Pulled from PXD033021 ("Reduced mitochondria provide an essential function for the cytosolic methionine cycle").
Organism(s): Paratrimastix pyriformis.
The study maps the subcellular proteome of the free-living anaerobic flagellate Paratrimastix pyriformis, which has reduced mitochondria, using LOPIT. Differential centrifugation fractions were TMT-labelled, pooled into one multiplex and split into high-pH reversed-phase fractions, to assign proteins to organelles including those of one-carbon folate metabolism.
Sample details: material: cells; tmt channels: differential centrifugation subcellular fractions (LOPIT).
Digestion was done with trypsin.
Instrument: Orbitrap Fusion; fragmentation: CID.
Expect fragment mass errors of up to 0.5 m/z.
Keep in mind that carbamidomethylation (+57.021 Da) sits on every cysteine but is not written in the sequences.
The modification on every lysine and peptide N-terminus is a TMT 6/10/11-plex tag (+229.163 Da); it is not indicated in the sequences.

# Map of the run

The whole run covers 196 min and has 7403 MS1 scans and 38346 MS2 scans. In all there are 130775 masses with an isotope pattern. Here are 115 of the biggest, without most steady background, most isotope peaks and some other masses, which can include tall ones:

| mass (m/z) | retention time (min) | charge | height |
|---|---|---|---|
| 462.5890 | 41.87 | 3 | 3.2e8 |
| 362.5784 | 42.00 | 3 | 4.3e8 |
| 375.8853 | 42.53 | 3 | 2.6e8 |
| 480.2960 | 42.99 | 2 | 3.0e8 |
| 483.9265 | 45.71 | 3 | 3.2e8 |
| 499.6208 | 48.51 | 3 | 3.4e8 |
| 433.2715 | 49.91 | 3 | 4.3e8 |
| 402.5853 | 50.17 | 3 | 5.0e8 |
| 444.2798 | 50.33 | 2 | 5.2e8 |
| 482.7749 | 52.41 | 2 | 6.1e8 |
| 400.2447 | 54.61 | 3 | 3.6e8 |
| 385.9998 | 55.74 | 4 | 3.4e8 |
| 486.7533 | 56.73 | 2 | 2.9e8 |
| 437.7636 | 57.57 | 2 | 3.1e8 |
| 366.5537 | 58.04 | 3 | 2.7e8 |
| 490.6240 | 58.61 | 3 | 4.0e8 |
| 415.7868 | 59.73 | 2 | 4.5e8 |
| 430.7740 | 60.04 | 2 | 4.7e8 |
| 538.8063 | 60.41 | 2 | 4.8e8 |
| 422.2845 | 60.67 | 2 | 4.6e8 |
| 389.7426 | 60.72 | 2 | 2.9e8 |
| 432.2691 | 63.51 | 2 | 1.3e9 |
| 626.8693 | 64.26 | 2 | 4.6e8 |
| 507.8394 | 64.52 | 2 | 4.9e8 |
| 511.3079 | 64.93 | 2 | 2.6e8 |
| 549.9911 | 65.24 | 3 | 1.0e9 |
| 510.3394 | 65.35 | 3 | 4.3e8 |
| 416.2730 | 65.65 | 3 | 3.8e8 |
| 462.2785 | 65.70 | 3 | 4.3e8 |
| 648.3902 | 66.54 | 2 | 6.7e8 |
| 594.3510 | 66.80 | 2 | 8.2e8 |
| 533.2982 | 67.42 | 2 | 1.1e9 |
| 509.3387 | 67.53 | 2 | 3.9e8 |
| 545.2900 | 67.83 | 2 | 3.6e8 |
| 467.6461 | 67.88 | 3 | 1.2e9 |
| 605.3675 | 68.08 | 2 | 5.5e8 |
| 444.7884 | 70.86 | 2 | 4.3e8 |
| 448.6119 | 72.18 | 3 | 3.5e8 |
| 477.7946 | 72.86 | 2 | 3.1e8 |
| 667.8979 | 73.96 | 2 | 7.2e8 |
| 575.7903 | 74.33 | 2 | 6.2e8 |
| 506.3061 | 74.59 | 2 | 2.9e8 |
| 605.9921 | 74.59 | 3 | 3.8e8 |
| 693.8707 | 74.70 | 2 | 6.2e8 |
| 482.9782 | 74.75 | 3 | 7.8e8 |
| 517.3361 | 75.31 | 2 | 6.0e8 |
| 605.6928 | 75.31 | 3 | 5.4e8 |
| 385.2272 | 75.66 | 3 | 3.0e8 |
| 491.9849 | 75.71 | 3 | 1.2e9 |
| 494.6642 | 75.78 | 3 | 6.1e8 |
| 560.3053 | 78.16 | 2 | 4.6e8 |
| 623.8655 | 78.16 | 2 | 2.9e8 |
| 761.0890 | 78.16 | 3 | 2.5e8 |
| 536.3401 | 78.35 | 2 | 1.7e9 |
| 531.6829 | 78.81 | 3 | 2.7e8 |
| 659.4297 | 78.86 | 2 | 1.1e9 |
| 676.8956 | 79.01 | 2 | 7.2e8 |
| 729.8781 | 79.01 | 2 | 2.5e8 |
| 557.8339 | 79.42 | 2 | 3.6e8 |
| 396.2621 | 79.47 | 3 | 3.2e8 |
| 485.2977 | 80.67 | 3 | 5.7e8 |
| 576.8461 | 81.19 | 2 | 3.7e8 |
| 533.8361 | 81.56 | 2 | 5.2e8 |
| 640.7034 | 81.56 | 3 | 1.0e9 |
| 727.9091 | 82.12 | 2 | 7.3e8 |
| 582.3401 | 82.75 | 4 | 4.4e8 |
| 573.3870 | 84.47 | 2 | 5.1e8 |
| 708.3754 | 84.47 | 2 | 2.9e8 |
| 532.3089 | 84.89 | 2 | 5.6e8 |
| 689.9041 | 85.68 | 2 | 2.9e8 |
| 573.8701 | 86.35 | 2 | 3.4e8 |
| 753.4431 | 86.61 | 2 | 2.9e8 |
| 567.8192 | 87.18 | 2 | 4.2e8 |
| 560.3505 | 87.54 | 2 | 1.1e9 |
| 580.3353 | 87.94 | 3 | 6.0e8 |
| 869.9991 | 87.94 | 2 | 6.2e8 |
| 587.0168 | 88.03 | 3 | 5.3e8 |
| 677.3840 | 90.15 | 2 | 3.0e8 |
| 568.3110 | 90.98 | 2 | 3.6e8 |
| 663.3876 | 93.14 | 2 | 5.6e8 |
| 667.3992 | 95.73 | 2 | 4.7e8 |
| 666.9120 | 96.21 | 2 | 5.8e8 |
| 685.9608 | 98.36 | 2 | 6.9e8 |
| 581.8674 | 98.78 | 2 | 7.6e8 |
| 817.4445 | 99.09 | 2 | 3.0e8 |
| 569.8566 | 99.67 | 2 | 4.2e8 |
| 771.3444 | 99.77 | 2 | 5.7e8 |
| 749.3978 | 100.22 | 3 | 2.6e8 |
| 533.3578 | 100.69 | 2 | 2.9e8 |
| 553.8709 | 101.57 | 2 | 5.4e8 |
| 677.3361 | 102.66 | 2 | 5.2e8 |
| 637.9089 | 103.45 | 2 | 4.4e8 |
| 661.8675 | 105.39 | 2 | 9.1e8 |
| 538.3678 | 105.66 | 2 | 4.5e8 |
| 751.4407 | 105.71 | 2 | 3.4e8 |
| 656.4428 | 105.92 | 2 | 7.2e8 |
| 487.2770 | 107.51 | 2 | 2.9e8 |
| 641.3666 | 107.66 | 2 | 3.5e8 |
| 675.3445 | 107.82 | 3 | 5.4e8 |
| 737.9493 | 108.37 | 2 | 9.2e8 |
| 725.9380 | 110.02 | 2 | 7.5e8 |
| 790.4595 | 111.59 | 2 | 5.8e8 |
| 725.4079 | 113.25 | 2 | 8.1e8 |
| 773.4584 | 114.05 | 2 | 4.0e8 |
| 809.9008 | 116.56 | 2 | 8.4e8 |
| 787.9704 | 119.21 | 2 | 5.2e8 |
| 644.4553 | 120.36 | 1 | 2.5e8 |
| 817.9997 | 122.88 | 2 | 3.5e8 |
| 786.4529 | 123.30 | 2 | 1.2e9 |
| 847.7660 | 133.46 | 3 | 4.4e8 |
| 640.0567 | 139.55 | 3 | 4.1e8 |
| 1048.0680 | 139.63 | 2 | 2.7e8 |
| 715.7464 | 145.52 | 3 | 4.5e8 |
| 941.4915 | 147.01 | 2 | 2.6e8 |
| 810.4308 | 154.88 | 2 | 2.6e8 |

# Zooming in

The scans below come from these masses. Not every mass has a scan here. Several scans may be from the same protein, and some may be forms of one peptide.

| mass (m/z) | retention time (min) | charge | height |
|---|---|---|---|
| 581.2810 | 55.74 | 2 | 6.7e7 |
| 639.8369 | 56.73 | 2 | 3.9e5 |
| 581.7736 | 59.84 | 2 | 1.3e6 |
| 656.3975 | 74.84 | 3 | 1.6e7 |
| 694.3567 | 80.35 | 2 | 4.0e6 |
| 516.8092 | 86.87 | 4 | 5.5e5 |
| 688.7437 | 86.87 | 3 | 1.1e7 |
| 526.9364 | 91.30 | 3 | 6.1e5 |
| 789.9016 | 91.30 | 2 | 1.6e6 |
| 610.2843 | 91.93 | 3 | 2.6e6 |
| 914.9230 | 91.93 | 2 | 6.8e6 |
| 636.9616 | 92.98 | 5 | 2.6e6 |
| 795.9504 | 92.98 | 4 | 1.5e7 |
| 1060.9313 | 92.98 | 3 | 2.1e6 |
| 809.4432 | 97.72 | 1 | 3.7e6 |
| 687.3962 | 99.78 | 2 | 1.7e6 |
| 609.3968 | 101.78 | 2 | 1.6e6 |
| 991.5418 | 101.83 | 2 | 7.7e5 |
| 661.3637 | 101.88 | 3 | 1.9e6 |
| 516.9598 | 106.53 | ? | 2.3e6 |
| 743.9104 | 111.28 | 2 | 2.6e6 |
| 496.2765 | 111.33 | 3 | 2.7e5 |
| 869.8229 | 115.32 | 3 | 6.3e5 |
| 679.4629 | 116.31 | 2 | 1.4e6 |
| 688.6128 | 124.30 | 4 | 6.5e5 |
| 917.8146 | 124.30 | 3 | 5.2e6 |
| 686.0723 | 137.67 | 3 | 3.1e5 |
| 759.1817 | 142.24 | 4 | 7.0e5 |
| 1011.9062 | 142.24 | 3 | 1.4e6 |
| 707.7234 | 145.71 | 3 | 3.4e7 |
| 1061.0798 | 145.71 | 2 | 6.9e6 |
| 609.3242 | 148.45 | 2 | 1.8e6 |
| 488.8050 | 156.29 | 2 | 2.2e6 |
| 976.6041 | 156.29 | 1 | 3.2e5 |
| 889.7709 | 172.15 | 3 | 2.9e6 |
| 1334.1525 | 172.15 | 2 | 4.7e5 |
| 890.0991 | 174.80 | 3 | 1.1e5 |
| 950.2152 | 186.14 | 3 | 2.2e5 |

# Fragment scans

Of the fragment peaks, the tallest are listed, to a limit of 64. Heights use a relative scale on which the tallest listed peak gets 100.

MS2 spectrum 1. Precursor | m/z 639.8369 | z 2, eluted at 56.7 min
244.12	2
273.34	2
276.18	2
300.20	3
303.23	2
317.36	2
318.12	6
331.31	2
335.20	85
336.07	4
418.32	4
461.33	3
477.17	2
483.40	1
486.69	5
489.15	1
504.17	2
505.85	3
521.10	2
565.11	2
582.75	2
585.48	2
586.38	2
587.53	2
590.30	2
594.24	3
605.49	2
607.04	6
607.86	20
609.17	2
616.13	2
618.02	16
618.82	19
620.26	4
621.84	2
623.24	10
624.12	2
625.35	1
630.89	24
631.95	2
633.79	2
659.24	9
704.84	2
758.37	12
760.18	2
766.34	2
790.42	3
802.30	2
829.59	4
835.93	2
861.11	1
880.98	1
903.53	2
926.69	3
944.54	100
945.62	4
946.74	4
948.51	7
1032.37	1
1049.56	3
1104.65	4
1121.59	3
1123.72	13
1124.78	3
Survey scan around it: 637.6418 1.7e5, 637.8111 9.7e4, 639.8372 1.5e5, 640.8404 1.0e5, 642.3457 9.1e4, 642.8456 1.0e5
Ion assignments: nothing assigned
What it could be: no peptide assigned

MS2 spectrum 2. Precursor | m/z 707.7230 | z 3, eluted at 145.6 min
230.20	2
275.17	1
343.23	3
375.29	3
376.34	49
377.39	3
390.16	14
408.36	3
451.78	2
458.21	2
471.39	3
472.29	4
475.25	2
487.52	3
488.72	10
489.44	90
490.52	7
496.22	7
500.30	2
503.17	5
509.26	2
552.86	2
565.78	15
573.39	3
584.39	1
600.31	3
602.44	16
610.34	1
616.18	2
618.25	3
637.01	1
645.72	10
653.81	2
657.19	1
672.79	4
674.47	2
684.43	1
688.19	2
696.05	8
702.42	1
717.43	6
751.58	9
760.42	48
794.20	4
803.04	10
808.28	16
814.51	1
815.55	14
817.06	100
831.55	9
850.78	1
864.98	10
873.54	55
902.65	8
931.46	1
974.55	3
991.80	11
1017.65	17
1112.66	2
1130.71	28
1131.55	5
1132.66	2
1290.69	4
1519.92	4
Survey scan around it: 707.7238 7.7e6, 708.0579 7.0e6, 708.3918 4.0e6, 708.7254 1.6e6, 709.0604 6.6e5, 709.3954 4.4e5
Ion assignments: y1 (376.34); y2 (489.44); y3 (602.44); y4 (717.43); y5 (831.55); y6 (991.80); y7²⁺ (552.86); y9²⁺ (653.81); b1 (343.23); b2 (472.29); b3 (573.39); b4 (702.42); b5 (815.55); b6 (902.65); b7 (1017.65); b7²⁺ (509.26); b8 (1130.71); b8²⁺ (565.78); b9 (1290.69); b11 (1519.92); b11²⁺ (760.42); b12²⁺ (817.06); b13²⁺ (873.54); y2-H2O (471.39); y6-NH3 (974.55); b7-H2O²⁺ (500.30); b11-H2O²⁺ (751.58); b12-H2O²⁺ (808.28); b9²⁺ or y9-NH3²⁺ (645.72); y1 13C (377.39); y2 13C (490.52); b8 13C (1131.55)
What it could be:
#1 IETELSDICNDILK - 0.99
Protein: 14-3-3 protein epsilon (PAPYR_2795, A0ABQ8UP39)

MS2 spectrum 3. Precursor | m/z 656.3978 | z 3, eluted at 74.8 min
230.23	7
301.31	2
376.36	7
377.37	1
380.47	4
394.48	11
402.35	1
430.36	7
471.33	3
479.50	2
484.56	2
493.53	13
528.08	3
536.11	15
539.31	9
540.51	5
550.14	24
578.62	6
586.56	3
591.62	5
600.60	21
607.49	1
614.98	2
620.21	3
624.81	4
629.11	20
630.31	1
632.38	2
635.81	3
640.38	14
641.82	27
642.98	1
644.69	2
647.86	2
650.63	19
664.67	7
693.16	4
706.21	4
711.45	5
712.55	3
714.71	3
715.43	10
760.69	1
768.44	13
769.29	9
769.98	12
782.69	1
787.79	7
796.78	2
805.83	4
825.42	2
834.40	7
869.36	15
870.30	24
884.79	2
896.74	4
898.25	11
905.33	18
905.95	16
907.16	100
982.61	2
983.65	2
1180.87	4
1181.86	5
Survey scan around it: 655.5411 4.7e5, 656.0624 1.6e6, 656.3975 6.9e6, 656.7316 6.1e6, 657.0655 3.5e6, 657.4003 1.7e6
Ion assignments: y1 (376.36); y2 (539.31); y3 (640.38); y4 (711.45); y5 (768.44); y6 (869.36); y7 (982.61); y9 (1180.87); b2 (430.36); b3²⁺ (394.48); b5²⁺ (493.53); b6²⁺ (550.14); b7²⁺ (600.60); b8²⁺ (629.11); b9²⁺ (664.67); b10²⁺ (715.43); b11²⁺ (796.78); precursor-H2O³⁺ (650.63); y1 13C (377.37); y4 13C (712.55)
What it could be:
#1 AEKPTLTGATYK - 0.99
Protein: Nucleolar protein 1 (PAPYR_1303, A0ABQ8UXL4)

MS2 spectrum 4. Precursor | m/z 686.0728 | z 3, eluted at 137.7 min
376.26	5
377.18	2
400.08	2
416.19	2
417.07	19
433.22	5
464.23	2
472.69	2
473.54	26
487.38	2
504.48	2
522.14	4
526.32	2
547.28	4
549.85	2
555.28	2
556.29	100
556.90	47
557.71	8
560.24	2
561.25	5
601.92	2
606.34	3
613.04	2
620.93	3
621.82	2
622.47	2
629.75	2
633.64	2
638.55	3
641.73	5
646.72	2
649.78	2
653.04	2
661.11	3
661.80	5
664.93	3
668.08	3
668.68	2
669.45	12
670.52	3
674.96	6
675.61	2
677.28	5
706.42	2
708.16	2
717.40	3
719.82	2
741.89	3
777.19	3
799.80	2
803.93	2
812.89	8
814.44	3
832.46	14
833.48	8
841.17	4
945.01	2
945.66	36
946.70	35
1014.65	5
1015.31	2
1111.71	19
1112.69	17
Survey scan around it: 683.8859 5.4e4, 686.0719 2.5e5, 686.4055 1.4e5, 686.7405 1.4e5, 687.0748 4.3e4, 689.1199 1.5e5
Ion assignments: y4 (487.38); y6 (717.40); y9 (1014.65); y10 (1111.71); y10²⁺ (556.29); y11²⁺ (613.04); b4 (669.45); b5 (832.46); b5²⁺ (417.07); b6 (945.66); b6²⁺ (473.54); b9²⁺ (620.93); b5 13C (833.48)
What it could be:
#1 LIVNYLPPTVTEAQLR - 0.99
Protein: CRE-EXC-7 protein (PAPYR_4709, A0ABQ8UJL3)

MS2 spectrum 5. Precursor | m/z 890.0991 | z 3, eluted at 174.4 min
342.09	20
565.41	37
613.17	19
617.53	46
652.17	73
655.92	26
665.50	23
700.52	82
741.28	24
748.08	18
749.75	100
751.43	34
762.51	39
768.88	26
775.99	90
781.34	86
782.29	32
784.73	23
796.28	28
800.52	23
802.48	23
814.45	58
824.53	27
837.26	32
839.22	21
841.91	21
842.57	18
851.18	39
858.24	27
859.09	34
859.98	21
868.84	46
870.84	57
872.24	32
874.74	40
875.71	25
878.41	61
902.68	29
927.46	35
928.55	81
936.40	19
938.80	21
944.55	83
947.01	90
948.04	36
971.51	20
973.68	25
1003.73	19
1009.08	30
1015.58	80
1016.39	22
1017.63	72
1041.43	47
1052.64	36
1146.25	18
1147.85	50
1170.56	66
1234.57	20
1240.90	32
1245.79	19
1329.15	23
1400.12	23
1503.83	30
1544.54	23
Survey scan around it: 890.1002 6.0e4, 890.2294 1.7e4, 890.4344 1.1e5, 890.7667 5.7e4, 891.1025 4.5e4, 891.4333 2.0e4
Ion assignments: y4 (565.41); y5 (652.17); y6 (781.34); y8 (1041.43); y9 (1170.56); y15²⁺ (870.84); b5 (928.55); b6 (1015.58); b10²⁺ (700.52); b11²⁺ (749.75); b12²⁺ (814.45); b15²⁺ (1009.08); b16²⁺ (1052.64); y16²⁺ or b14²⁺ (944.55); y6 13C (782.29); b6 13C (1016.39)
What it could be:
#1 LFQYFSPSEAVQ[Deamidated]FIESCETR - 0.90
Protein: Nucleolar protein 1 (PAPYR_1303, A0ABQ8UXL4)

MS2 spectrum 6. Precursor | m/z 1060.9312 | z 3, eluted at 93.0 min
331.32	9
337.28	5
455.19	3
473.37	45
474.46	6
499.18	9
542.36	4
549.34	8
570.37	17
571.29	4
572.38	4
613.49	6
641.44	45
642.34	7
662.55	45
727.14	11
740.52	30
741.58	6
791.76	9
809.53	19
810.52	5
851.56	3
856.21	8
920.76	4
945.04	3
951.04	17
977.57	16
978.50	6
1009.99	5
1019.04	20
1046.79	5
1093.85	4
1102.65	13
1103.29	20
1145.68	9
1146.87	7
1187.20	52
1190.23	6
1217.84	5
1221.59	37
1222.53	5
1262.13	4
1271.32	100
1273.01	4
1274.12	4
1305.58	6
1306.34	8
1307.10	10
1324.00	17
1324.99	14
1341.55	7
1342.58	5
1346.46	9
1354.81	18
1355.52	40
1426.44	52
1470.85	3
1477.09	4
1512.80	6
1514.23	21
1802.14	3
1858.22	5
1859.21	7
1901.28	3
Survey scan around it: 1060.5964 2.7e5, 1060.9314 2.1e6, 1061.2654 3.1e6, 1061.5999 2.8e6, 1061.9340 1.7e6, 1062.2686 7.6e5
Ion assignments: y2 (473.37); y5 (740.52); y6²⁺ (549.34); y8 (1324.00); y14²⁺ (1019.04); y16²⁺ (1102.65); y21²⁺ (1306.34); y24³⁺ (951.04); b1 (331.32); b4 (570.37); b5 (641.44); b7 (809.53); b9 (977.57); b11 (1145.68); b14 (1470.85); b20²⁺ (1221.59); b23²⁺ (1354.81); b23-NH3²⁺ (1346.46); a4 (542.36); b13-H2O²⁺ or y8²⁺ (662.55); y9²⁺ or b14-H2O²⁺ (727.14); y2 13C (474.46); b4 13C (571.29); b5 13C (642.34); y5 13C (741.58); b7 13C (810.52); b9 13C (978.50); b11 13C (1146.87); y8 13C (1324.99)
What it could be:
#1 TPAAAPAPAPAPVEEEEPEKPAVPK - 0.99
Protein: Nucleolar protein 1 (PAPYR_1303, A0ABQ8UXL4)

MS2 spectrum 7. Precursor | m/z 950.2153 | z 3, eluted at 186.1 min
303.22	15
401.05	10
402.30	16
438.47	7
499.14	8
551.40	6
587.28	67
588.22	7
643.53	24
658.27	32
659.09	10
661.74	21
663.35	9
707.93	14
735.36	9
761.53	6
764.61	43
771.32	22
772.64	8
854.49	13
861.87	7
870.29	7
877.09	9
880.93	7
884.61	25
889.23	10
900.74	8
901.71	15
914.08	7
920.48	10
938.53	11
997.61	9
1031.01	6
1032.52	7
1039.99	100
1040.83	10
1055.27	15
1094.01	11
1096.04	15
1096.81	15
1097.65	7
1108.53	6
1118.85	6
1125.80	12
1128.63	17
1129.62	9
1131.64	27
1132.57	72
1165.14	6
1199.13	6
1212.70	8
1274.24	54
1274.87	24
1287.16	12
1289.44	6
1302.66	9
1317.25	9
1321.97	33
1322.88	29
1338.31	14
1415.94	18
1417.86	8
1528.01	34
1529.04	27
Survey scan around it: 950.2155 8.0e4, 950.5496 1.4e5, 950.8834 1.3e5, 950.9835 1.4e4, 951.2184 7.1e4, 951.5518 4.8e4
Ion assignments: y3 (303.22); y4 (402.30); y6 (587.28); y7 (658.27); y8 (771.32); y11 (1125.80); y13 (1321.97); y13²⁺ (661.74); b7 (997.61); b8 (1128.63); b11²⁺ (707.93); b12 (1528.01); b12²⁺ (764.61); b17²⁺ (1039.99); b18²⁺ (1096.04); b19²⁺ (1131.64); b23²⁺ (1302.66); y14-NH3 (1417.86); y9 or b6 (884.61); y6 13C (588.22); y7 13C (659.09); b8 13C (1129.62); y13 13C (1322.88); b12 13C (1529.04)
What it could be:
#1 LAIQNDLMGTQLPVLQLLAGQVGAR - 0.99
Protein: Vacuolar protein sorting-associated protein 13a (PAPYR_9288, A0ABQ8UEC9)

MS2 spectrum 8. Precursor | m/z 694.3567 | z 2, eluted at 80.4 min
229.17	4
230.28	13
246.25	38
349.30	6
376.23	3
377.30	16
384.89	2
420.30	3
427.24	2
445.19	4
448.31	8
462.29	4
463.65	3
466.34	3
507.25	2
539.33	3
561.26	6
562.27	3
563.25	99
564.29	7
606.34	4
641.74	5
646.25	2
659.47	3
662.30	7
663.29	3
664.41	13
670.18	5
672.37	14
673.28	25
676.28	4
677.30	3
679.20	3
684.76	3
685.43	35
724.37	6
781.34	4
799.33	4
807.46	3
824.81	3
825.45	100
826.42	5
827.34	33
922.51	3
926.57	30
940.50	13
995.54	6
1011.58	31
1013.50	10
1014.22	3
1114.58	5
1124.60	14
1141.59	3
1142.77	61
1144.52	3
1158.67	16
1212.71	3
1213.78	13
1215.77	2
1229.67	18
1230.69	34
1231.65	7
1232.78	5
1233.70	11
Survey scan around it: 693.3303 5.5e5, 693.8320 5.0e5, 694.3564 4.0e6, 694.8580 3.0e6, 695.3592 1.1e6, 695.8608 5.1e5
Ion assignments: y2 (246.25); y4 (462.29); y6 (724.37); y7 (825.45); y8 (940.50); y9 (1011.58); b1 (377.30); b2 (448.31); b3 (563.25); b4 (664.41); b5 (827.34); b6 (926.57); b7 (1013.50); b8 (1142.77); b9 (1213.78); y2-NH3 (229.17); y4-NH3 (445.19); y7-H2O (807.46); y8-H2O (922.51); b7-H2O (995.54); b8-H2O (1124.60); a1 (349.30); a2 (420.30); a8 (1114.58); precursor-H2O²⁺ (685.43); b3 13C (564.29); y7 13C (826.42)
What it could be:
#1 FADTYVSEAR - 0.99
Protein: Uncharacterized protein (PAPYR_177, A0ABQ8UVN8)

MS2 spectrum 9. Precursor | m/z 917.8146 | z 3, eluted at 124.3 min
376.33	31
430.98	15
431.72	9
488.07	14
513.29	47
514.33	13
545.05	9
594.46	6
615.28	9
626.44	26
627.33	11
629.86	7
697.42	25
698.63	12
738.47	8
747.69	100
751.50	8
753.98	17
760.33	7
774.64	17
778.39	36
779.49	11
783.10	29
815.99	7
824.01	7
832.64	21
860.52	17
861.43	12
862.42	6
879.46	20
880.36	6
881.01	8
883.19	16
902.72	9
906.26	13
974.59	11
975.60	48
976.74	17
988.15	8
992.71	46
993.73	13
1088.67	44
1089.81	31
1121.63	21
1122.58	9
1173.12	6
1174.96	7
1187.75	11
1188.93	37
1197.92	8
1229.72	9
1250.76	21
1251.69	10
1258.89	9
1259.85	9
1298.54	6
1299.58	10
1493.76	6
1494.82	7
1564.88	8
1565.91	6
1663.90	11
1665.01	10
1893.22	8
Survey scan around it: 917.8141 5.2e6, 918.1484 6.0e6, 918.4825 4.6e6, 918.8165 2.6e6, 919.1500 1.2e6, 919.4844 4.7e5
Ion assignments: y1 (376.33); y2 (513.29); y3 (626.44); y4 (697.42); y5 (860.52); y5²⁺ (430.98); y6 (975.60); y7 (1088.67); y7²⁺ (545.05); y8 (1187.75); y8²⁺ (594.46); y9 (1258.89); y9²⁺ (629.86); y11²⁺ (751.50); y12²⁺ (815.99); b5 (778.39); b6 (879.46); b7 (992.71); b8 (1121.63); b9 (1250.76); b11 (1493.76); b11²⁺ (747.69); b12 (1564.88); b12²⁺ (783.10); b13 (1663.90); b13²⁺ (832.64); b19²⁺ (1188.93); b5-H2O (760.33); b7-H2O (974.59); b11-H2O²⁺ (738.47); y2 13C (514.33); y3 13C (627.33); b5 13C (779.49); b6 13C (880.36); y6 13C (976.74); b7 13C (993.73); y7 13C (1089.81); b8 13C (1122.58); b9 13C (1251.69); y9 13C (1259.85); b11 13C (1494.82); b12 13C (1565.91); b13 13C (1665.01)
What it could be:
#1 STCSITIEENEAVIDYALHK - 0.99
Protein: Nucleolar protein 1 (PAPYR_1303, A0ABQ8UXL4)

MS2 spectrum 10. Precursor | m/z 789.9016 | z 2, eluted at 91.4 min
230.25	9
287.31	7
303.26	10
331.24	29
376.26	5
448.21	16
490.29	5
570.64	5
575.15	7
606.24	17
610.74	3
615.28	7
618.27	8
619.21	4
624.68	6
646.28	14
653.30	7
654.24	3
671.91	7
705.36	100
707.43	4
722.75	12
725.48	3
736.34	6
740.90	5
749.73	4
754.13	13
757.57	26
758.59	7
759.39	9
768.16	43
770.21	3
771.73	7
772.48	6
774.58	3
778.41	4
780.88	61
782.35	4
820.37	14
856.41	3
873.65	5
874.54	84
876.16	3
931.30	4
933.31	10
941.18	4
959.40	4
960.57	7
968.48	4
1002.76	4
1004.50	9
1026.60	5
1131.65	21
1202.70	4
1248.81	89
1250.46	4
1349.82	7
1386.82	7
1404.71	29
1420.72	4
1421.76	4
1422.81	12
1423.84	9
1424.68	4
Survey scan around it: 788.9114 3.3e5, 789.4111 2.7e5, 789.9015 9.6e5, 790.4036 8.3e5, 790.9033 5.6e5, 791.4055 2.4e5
Ion assignments: y4 (448.21); y7 (705.36); y8 (820.37); y9 (933.31); y10 (1004.50); y12 (1248.81); b1 (331.24); b4 (646.28); b5 (759.39); b6 (874.54); b9 (1131.65); b10 (1202.70); b12 (1404.71); b6-H2O (856.41); b12-H2O (1386.82); a1 (303.26); precursor-H2O²⁺ (780.88)
What it could be:
#1 TPFALDGAEASDR - 0.99
Protein: Chs5-Arf1p-binding protein BUD7/BCH1 (PAPYR_5687, A0ABQ8UGX9)

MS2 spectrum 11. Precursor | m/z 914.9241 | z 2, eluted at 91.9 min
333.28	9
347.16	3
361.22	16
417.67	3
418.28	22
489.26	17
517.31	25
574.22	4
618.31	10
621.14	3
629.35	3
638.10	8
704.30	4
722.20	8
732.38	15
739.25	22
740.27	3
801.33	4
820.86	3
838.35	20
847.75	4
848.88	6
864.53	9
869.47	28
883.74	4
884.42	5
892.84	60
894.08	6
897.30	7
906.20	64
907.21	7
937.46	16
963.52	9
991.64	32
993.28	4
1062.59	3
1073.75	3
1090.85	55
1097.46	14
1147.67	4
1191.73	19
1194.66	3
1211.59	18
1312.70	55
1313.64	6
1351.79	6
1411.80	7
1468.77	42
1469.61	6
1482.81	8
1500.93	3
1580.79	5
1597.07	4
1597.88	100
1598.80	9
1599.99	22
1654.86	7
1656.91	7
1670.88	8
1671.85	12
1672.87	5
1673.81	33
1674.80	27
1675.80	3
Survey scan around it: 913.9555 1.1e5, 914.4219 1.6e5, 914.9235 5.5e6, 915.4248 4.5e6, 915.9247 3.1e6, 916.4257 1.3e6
Ion assignments: y3 (347.16); y5 (638.10); y6 (739.25); y7 (838.35); y8 (937.46); y9 (1097.46); y10 (1211.59); y11 (1312.70); y12 (1411.80); y13 (1468.77); b1 (361.22); b2 (418.28); b3 (517.31); b4 (618.31); b5 (732.38); b7 (991.64); b8 (1090.85); b9 (1191.73); b10 (1351.79); b11 (1482.81); b12 (1597.88); b13 (1654.86); y5-NH3 (621.14); y6-NH3 (722.20); y10-NH3 (1194.66); b8-NH3 (1073.75); b12-NH3 (1580.79); a1 (333.28); a3 (489.26); a5 (704.30); a6 (864.53); a7 (963.52); a8 (1062.59); precursor-H2O²⁺ (906.20); y6 13C (740.27); y11 13C (1313.64); y13 13C (1469.61); b12 13C (1598.80)
What it could be:
#1 MGVTNCVVTCMDGR - 0.99
Protein: Nucleolar protein 1 (PAPYR_1303, A0ABQ8UXL4)

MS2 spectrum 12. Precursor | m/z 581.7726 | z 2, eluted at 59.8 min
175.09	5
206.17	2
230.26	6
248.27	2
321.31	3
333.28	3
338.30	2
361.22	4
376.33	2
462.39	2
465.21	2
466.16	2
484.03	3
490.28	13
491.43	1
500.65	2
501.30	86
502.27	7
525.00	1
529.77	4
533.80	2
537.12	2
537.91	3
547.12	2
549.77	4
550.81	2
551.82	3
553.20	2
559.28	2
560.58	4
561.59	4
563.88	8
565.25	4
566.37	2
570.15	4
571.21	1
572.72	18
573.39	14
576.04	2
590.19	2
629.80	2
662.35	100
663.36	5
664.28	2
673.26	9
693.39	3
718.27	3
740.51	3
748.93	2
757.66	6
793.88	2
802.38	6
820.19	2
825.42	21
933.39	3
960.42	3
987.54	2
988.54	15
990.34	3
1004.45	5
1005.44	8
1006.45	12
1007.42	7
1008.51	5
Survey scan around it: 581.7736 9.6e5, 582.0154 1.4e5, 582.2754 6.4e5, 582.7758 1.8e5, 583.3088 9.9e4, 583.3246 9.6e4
Ion assignments: y1 (175.09); y3 (501.30); y5 (673.26); y6 (802.38); b1 (361.22); b2 (490.28); b4 (662.35); b5 (825.42); b6 (988.54); a1 (333.28); a6 (960.42); precursor-H2O²⁺ (572.72); b2 13C (491.43); y3 13C (502.27); b4 13C (663.36)
What it could be:
#1 MQ[Deamidated]GDYYR - 0.99
Protein: 14-3-3 protein epsilon (PAPYR_2795, A0ABQ8UP39)

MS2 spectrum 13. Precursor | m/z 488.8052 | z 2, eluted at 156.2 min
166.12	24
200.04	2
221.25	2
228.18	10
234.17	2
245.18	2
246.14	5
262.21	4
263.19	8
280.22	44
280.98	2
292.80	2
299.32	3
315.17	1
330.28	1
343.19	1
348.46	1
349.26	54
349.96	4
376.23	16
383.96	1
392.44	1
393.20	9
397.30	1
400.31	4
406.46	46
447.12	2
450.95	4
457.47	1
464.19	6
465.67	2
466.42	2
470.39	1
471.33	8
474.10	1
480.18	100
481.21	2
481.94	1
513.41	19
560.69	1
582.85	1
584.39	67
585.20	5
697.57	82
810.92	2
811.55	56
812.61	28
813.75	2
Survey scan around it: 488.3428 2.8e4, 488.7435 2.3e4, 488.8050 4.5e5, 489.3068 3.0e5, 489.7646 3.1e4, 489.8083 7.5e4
Ion assignments: y1 (166.12); y2 (280.22); y3 (393.20); y4 (464.19); b2 (400.31); b3 (513.41); b4 (584.39); b5 (697.57); b6 (811.55); y2-H2O (262.21); y2-NH3 (263.19); y3-NH3 (376.23); precursor-H2O²⁺ (480.18); b4 13C (585.20); b6 13C (812.61)
What it could be:
#1 LGLALNF - 0.99
Protein: 14-3-3 protein epsilon (PAPYR_2795, A0ABQ8UP39)

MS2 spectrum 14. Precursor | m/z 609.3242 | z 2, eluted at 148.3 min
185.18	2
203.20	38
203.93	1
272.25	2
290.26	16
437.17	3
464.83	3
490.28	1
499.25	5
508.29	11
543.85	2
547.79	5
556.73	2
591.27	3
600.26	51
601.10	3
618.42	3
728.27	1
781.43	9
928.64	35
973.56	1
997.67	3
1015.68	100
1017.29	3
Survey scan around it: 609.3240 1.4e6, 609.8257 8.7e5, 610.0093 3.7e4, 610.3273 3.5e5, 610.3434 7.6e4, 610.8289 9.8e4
Ion assignments: y2 (203.20); y3 (290.26); y4 (437.17); b3 (618.42); b4 (781.43); b5 (928.64); b6 (1015.68); b6-H2O (997.67)
What it could be:
#1 LFQYFSPS - 0.99
Protein: Nucleolar protein 1 (PAPYR_1303, A0ABQ8UXL4)

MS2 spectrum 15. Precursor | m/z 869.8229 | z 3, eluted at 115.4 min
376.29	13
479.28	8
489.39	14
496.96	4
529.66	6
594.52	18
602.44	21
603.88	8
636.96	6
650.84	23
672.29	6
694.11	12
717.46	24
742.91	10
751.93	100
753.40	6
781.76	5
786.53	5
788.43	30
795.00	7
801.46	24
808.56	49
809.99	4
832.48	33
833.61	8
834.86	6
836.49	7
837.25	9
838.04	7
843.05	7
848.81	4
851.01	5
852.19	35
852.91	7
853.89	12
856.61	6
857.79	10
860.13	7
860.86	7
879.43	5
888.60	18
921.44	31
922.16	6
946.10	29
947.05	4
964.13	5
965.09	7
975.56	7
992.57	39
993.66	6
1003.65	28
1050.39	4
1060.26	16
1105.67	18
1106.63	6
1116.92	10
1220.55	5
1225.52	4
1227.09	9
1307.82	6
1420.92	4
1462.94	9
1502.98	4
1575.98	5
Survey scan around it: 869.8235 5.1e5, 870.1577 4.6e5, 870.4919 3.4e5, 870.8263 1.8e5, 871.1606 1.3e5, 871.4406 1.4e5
Against scan 2, the neutral mass is about 486.30 Da heavier. The peaks in common include scan 2's y1, y2, y3 and y4. Shifted by that mass, divided by the ion's charge: scan 2's b7²⁺ to 751.93 (b9²⁺ here), b8²⁺ to 808.56 (b10²⁺ here), b11²⁺ to 1003.65 (b13²⁺ here), b12²⁺ to 1060.26 (b14²⁺ here).
Ion assignments: y1 (376.29); y2 (489.39); y3 (602.44); y4 (717.46); y5 (832.48); y6 (992.57); y6²⁺ (496.96); y7 (1105.67); y8 (1220.55); y9 (1307.82); b4²⁺ (479.28); b6²⁺ (594.52); b7²⁺ (650.84); b9 (1502.98); b9²⁺ (751.93); b10²⁺ (808.56); b11²⁺ (888.60); b12²⁺ (946.10); b13²⁺ (1003.65); b14²⁺ (1060.26); y6-NH3 (975.56); b9-H2O²⁺ (742.91); b15²⁺ or y15-H2O²⁺ (1116.92); y5 13C (833.61); y6 13C (993.66); y7 13C (1106.63)
What it could be:
#1 QKIETELSDICN[Deamidated]DILK - 0.99
Protein: 14-3-3 protein epsilon (PAPYR_2795, A0ABQ8UP39)

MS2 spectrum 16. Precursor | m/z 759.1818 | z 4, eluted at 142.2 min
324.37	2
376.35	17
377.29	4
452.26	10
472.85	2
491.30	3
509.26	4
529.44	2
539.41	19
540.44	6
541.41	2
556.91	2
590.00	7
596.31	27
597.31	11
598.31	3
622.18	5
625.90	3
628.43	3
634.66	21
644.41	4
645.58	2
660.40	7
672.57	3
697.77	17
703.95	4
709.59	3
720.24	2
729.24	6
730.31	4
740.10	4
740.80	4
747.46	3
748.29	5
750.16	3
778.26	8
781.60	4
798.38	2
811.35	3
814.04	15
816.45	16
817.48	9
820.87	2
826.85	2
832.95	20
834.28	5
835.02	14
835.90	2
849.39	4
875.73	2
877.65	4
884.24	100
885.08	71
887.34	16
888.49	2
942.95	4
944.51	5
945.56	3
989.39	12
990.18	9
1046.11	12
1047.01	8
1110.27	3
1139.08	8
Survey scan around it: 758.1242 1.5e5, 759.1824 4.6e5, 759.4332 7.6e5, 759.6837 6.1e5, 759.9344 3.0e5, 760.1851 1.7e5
Ion assignments: y1 (376.35); y2 (539.41); y3 (596.31); y5 (816.45); y6 (944.51); b16²⁺ (989.39); b9²⁺ or y9²⁺ (634.66); y14²⁺ or b14²⁺ (884.24); y1 13C (377.29); y2 13C (540.44); y3 13C (597.31); y5 13C (817.48); y6 13C (945.56)
What it could be:
#1 NIIVETRPDTADLVPLLQGYGYK - 0.98
Protein: Methyltransferase FkbM domain-containing protein (PAPYR_5909, A0ABQ8ULJ6)

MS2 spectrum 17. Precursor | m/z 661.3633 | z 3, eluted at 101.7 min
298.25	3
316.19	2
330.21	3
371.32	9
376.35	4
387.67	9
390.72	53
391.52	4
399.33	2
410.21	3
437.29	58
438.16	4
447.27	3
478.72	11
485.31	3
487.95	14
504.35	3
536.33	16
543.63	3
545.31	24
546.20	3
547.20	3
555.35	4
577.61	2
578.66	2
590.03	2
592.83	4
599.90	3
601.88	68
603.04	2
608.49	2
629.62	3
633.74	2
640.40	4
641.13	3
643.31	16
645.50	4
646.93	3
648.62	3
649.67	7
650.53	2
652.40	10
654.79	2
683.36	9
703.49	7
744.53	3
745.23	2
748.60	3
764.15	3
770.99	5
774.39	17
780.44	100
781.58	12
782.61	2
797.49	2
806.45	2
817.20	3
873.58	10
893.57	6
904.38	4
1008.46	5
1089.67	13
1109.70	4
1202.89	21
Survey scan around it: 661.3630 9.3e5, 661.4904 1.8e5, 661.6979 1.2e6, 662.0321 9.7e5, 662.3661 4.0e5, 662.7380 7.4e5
Ion assignments: y3 (371.32); y4 (485.31); y6 (683.36); y7 (780.44); y7²⁺ (390.72); y8 (893.57); y10 (1109.70); y10²⁺ (555.35); y12²⁺ (640.40); b5 (703.49); b6 (774.39); b6²⁺ (387.67); b7 (873.58); b7²⁺ (437.29); b8²⁺ (487.95); b9 (1089.67); b9²⁺ (545.31); b10 (1202.89); b10²⁺ (601.88); b14²⁺ (806.45); b8-H2O²⁺ (478.72); b9-H2O²⁺ (536.33); y7 13C (781.58)
What it could be:
#1 SASDIAVTDLPPTNPVR - 0.99
Protein: 14-3-3 protein epsilon (PAPYR_2795, A0ABQ8UP39)

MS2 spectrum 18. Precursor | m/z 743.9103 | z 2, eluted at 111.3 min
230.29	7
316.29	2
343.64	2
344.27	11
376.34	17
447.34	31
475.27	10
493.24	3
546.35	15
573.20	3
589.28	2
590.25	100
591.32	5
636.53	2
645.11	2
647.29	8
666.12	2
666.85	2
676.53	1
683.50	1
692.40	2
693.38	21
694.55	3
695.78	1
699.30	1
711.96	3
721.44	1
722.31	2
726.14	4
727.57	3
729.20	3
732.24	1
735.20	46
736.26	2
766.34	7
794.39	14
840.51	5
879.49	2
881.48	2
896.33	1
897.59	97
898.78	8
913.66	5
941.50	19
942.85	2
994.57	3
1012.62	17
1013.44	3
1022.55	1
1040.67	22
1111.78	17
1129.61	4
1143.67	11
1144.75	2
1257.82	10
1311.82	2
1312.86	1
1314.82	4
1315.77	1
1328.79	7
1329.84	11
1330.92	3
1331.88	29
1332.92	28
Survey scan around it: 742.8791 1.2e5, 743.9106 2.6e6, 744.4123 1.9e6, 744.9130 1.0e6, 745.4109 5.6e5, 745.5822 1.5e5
Ion assignments: y1 (376.34); y3 (546.35); y4 (693.38); y5 (840.51); y6 (897.59); y7 (1012.62); y8 (1143.67); b1 (344.27); b2 (475.27); b3 (590.25); b4 (647.29); b5 (794.39); b6 (941.50); b7 (1040.67); y7-H2O (994.57); b3-NH3 (573.20); b7-H2O (1022.55); a1 (316.29); a5 (766.34); y2 or a2 (447.34); precursor-H2O²⁺ (735.20); b3 13C (591.32); y4 13C (694.55); y6 13C (898.78); y7 13C (1013.44); y8 13C (1144.75)
What it could be:
#1 NMDGFFVAK - 0.99
Protein: Nucleolar protein 1 (PAPYR_1303, A0ABQ8UXL4)

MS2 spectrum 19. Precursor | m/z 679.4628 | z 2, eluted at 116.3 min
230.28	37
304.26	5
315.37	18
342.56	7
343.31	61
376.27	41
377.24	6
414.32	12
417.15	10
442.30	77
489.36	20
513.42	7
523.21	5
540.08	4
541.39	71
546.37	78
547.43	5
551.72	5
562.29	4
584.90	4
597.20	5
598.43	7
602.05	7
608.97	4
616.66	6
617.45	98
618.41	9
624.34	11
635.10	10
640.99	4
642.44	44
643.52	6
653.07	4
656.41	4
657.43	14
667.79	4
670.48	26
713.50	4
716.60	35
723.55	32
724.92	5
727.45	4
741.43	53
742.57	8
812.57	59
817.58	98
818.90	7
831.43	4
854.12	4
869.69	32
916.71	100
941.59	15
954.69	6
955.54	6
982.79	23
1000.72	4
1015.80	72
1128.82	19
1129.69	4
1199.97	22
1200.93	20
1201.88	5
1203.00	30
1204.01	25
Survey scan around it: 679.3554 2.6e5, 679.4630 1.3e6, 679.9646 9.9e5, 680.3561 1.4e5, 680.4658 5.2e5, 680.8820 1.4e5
Ion assignments: y1 (376.27); y2 (489.36); y3 (546.37); y4 (617.45); y5 (716.60); y6 (817.58); y7 (916.71); y8 (1015.80); b1 (343.31); b2 (442.30); b3 (541.39); b4 (642.44); b5 (741.43); b6 (812.57); b7 (869.69); b8 (982.79); b4-H2O (624.34); b5-H2O (723.55); a1 (315.37); a2 (414.32); a3 (513.42); a5 (713.50); a8 (954.69); precursor-H2O²⁺ (670.48); y1 13C (377.24); y3 13C (547.43); y4 13C (618.41); b4 13C (643.52); b5 13C (742.57)
What it could be:
#1 LVVTVAGLK - 0.99
Protein: Vacuolar protein sorting-associated protein 13a (PAPYR_9288, A0ABQ8UEC9)

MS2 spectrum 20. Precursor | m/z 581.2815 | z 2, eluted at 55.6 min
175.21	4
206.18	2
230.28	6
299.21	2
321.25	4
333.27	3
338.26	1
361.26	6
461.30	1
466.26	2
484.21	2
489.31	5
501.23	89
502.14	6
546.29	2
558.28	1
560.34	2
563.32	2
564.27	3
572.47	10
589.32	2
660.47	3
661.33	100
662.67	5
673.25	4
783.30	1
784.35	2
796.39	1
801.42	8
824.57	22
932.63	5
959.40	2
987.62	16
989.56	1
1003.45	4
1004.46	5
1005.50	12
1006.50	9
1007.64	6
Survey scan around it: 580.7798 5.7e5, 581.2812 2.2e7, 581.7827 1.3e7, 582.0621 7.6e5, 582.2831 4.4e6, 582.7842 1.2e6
Compared with scan 12, this peptide measures about 0.98 Da lighter. Recurring here: that scan's b1, y1, y3 and y5.
Ion assignments: y1 (175.21); y2 (338.26); y3 (501.23); y5 (673.25); y6 (801.42); b1 (361.26); b2 (489.31); b3 (546.29); b4 (661.33); b5 (824.57); b6 (987.62); y2-NH3 (321.25); y3-NH3 (484.21); a1 (333.27); a2 (461.30); a6 (959.40); precursor-H2O²⁺ (572.47); y3 13C (502.14)
What it could be:
#1 MQGDYYR - 0.99
Protein: 14-3-3 protein epsilon (PAPYR_2795, A0ABQ8UP39)

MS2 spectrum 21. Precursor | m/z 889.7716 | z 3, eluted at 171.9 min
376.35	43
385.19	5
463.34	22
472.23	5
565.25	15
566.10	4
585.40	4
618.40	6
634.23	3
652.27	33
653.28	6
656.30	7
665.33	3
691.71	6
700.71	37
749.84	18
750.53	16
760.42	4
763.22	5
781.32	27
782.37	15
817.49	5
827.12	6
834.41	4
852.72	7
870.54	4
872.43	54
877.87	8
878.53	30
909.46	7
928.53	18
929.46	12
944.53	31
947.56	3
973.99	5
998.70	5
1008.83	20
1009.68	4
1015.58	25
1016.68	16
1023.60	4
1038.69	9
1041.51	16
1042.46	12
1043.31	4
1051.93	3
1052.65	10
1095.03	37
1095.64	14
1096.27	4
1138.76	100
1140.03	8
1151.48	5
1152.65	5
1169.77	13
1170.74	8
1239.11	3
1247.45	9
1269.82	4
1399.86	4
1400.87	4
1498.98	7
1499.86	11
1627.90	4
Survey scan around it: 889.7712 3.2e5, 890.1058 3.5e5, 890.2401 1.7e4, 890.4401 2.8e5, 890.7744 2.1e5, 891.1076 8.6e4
Relative to scan 5, the neutral mass is about 0.98 Da lighter. The peaks in common include that scan's b10²⁺, b11²⁺, b15²⁺, y4, y5, y6, y8 and y15²⁺.
Ion assignments: y4 (565.25); y5 (652.27); y6 (781.32); y8 (1041.51); y9²⁺ (585.40); y14²⁺ (827.12); y15²⁺ (870.54); b3 (618.40); b5 (928.53); b6 (1015.58); b10 (1399.86); b10²⁺ (700.71); b11²⁺ (749.84); b15²⁺ (1008.83); b19²⁺ (1247.45); y5-H2O (634.23); y6-H2O (763.22); y9-H2O (1151.48); b2-H2O (472.23); b7-NH3 (1095.64); b13-H2O²⁺ (878.53); y4 13C (566.10); y5 13C (653.28); y6 13C (782.37); b5 13C (929.46); b6 13C (1016.68); y8 13C (1042.46); b10 13C (1400.87)
What it could be:
#1 LFQYFSPSEAVQFIESCETR - 0.90
Protein: Nucleolar protein 1 (PAPYR_1303, A0ABQ8UXL4)

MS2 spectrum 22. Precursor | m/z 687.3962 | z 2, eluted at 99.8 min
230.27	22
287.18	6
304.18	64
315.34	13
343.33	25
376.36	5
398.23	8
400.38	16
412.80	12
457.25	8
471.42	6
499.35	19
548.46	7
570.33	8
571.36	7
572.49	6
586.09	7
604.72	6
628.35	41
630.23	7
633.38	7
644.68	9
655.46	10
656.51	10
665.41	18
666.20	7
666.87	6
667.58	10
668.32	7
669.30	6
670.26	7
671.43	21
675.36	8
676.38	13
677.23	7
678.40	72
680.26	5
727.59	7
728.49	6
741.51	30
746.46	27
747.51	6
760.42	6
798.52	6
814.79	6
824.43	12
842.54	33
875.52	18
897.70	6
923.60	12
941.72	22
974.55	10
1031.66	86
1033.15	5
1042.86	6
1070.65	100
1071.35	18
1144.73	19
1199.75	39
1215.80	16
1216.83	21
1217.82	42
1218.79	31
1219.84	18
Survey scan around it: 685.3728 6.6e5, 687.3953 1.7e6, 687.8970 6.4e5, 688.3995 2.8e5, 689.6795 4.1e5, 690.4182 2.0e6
Ion assignments: y2 (304.18); y5 (633.38); y6 (746.46); y7 (875.52); y8 (974.55); y9 (1031.66); b1 (343.33); b2 (400.38); b3 (499.35); b4 (628.35); b5 (741.51); b6 (842.54); b7 (941.72); b8 (1070.65); b9 (1199.75); y2-NH3 (287.18); b7-H2O (923.60); a1 (315.34); a3 (471.42); precursor-H2O²⁺ (678.40); y6 13C (747.51)
What it could be:
#1 LGVELTVEER - 0.99
Protein: 14-3-3 protein epsilon (PAPYR_2795, A0ABQ8UP39)

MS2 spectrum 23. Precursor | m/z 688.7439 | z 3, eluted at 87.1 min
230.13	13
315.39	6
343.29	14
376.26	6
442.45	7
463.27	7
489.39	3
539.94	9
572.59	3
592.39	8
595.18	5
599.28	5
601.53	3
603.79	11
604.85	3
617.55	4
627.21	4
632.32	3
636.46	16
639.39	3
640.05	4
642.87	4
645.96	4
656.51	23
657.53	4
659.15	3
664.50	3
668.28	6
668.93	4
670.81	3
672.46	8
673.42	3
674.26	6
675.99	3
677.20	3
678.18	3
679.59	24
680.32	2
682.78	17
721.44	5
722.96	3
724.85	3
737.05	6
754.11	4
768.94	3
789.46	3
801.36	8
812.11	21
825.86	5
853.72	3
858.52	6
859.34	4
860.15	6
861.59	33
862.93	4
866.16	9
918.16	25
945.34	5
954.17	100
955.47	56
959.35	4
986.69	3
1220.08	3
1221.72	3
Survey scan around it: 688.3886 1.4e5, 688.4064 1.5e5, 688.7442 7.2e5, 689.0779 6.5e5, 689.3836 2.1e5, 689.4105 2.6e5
Ion assignments: y1 (376.26); y2 (463.27); y3 (592.39); y4 (721.44); y5²⁺ (539.94); y6²⁺ (603.79); y10²⁺ (812.11); y11²⁺ (861.59); b1 (343.29); b2 (442.45); b6 (858.52); b7 (986.69); b8²⁺ (672.46); b9²⁺ (737.05); b10²⁺ (801.36); precursor-H2O³⁺ (682.78)
What it could be:
#1 IVSSIEQKEESK - 0.99
Protein: 14-3-3 protein epsilon (PAPYR_2795, A0ABQ8UP39)

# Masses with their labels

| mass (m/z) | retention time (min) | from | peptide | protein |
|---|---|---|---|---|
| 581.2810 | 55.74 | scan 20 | MQGDYYR | 14-3-3 protein epsilon (A0ABQ8UP39) |
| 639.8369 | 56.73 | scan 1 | not assigned | - |
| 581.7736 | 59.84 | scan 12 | MQ[Deamidated]GDYYR | 14-3-3 protein epsilon (A0ABQ8UP39) |
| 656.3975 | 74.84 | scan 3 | AEKPTLTGATYK | Nucleolar protein 1 (A0ABQ8UXL4) |
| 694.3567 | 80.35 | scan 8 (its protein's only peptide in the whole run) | FADTYVSEAR | Uncharacterized protein (A0ABQ8UVN8) (rests on one peptide) |
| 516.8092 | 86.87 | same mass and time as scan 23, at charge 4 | IVSSIEQKEESK | 14-3-3 protein epsilon (A0ABQ8UP39) |
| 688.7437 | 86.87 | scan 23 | IVSSIEQKEESK | 14-3-3 protein epsilon (A0ABQ8UP39) |
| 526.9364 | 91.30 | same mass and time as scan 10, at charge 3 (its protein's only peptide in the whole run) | TPFALDGAEASDR | Chs5-Arf1p-binding protein BUD7/BCH1 (A0ABQ8UGX9) (rests on one peptide) |
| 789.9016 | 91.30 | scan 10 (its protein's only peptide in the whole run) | TPFALDGAEASDR | Chs5-Arf1p-binding protein BUD7/BCH1 (A0ABQ8UGX9) (rests on one peptide) |
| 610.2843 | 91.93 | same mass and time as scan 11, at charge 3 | MGVTNCVVTCMDGR | Nucleolar protein 1 (A0ABQ8UXL4) |
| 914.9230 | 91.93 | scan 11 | MGVTNCVVTCMDGR | Nucleolar protein 1 (A0ABQ8UXL4) |
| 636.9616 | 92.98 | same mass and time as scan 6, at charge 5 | TPAAAPAPAPAPVEEEEPEKPAVPK | Nucleolar protein 1 (A0ABQ8UXL4) |
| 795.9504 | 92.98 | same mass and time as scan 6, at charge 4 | TPAAAPAPAPAPVEEEEPEKPAVPK | Nucleolar protein 1 (A0ABQ8UXL4) |
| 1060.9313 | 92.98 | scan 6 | TPAAAPAPAPAPVEEEEPEKPAVPK | Nucleolar protein 1 (A0ABQ8UXL4) |
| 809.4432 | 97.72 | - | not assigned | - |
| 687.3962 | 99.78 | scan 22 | LGVELTVEER | 14-3-3 protein epsilon (A0ABQ8UP39) |
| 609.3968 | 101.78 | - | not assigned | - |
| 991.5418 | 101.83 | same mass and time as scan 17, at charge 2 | SASDIAVTDLPPTNPVR | 14-3-3 protein epsilon (A0ABQ8UP39) |
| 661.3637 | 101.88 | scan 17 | SASDIAVTDLPPTNPVR | 14-3-3 protein epsilon (A0ABQ8UP39) |
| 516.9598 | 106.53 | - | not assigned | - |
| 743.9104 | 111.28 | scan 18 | NMDGFFVAK | Nucleolar protein 1 (A0ABQ8UXL4) |
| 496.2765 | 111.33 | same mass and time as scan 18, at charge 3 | NMDGFFVAK | Nucleolar protein 1 (A0ABQ8UXL4) |
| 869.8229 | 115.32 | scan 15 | QKIETELSDICN[Deamidated]DILK | 14-3-3 protein epsilon (A0ABQ8UP39) |
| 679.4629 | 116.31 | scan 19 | LVVTVAGLK | Vacuolar protein sorting-associated protein 13a (A0ABQ8UEC9) |
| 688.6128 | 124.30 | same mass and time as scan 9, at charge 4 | STCSITIEENEAVIDYALHK | Nucleolar protein 1 (A0ABQ8UXL4) |
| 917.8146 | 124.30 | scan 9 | STCSITIEENEAVIDYALHK | Nucleolar protein 1 (A0ABQ8UXL4) |
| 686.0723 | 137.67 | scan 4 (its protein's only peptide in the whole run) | LIVNYLPPTVTEAQLR | CRE-EXC-7 protein (A0ABQ8UJL3) (rests on one peptide) |
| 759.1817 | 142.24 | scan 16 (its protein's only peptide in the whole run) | NIIVETRPDTADLVPLLQGYGYK | Methyltransferase FkbM domain-containing protein (A0ABQ8ULJ6) (rests on one peptide) |
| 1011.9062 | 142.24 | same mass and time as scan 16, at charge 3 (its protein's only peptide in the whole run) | NIIVETRPDTADLVPLLQGYGYK | Methyltransferase FkbM domain-containing protein (A0ABQ8ULJ6) (rests on one peptide) |
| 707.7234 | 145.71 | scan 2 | IETELSDICNDILK | 14-3-3 protein epsilon (A0ABQ8UP39) |
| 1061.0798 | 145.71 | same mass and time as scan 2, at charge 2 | IETELSDICNDILK | 14-3-3 protein epsilon (A0ABQ8UP39) |
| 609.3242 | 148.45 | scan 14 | LFQYFSPS | Nucleolar protein 1 (A0ABQ8UXL4) |
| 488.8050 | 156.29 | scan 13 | LGLALNF | 14-3-3 protein epsilon (A0ABQ8UP39) |
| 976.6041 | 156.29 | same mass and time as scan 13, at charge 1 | LGLALNF | 14-3-3 protein epsilon (A0ABQ8UP39) |
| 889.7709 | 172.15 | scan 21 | LFQYFSPSEAVQFIESCETR | Nucleolar protein 1 (A0ABQ8UXL4) |
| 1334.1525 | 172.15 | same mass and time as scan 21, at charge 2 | LFQYFSPSEAVQFIESCETR | Nucleolar protein 1 (A0ABQ8UXL4) |
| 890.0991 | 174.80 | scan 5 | LFQYFSPSEAVQ[Deamidated]FIESCETR | Nucleolar protein 1 (A0ABQ8UXL4) |
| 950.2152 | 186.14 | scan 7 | LAIQNDLMGTQLPVLQLLAGQVGAR | Vacuolar protein sorting-associated protein 13a (A0ABQ8UEC9) |

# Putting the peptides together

- Scans 2, 12, 13, 15, 17, 20, 22 and 23: 7 peptides of 14-3-3 protein epsilon (PAPYR_2795, A0ABQ8UP39). These scans cover residues 35-44, 64-75, 89-104, 126-132 and 156-179 of its 266 residues.
- Scans 3, 5, 6, 9, 11, 14, 18 and 21: 7 peptides of Nucleolar protein 1 (PAPYR_1303, A0ABQ8UXL4). These scans cover residues 165-184, 309-322, 440-459, 500-508, 565-576 and 827-851 of its 895 residues.
- Scans 7 and 19: 2 peptides of Vacuolar protein sorting-associated protein 13a (PAPYR_9288, A0ABQ8UEC9). These scans cover residues 261-285 and 1636-1644 of its 2468 residues.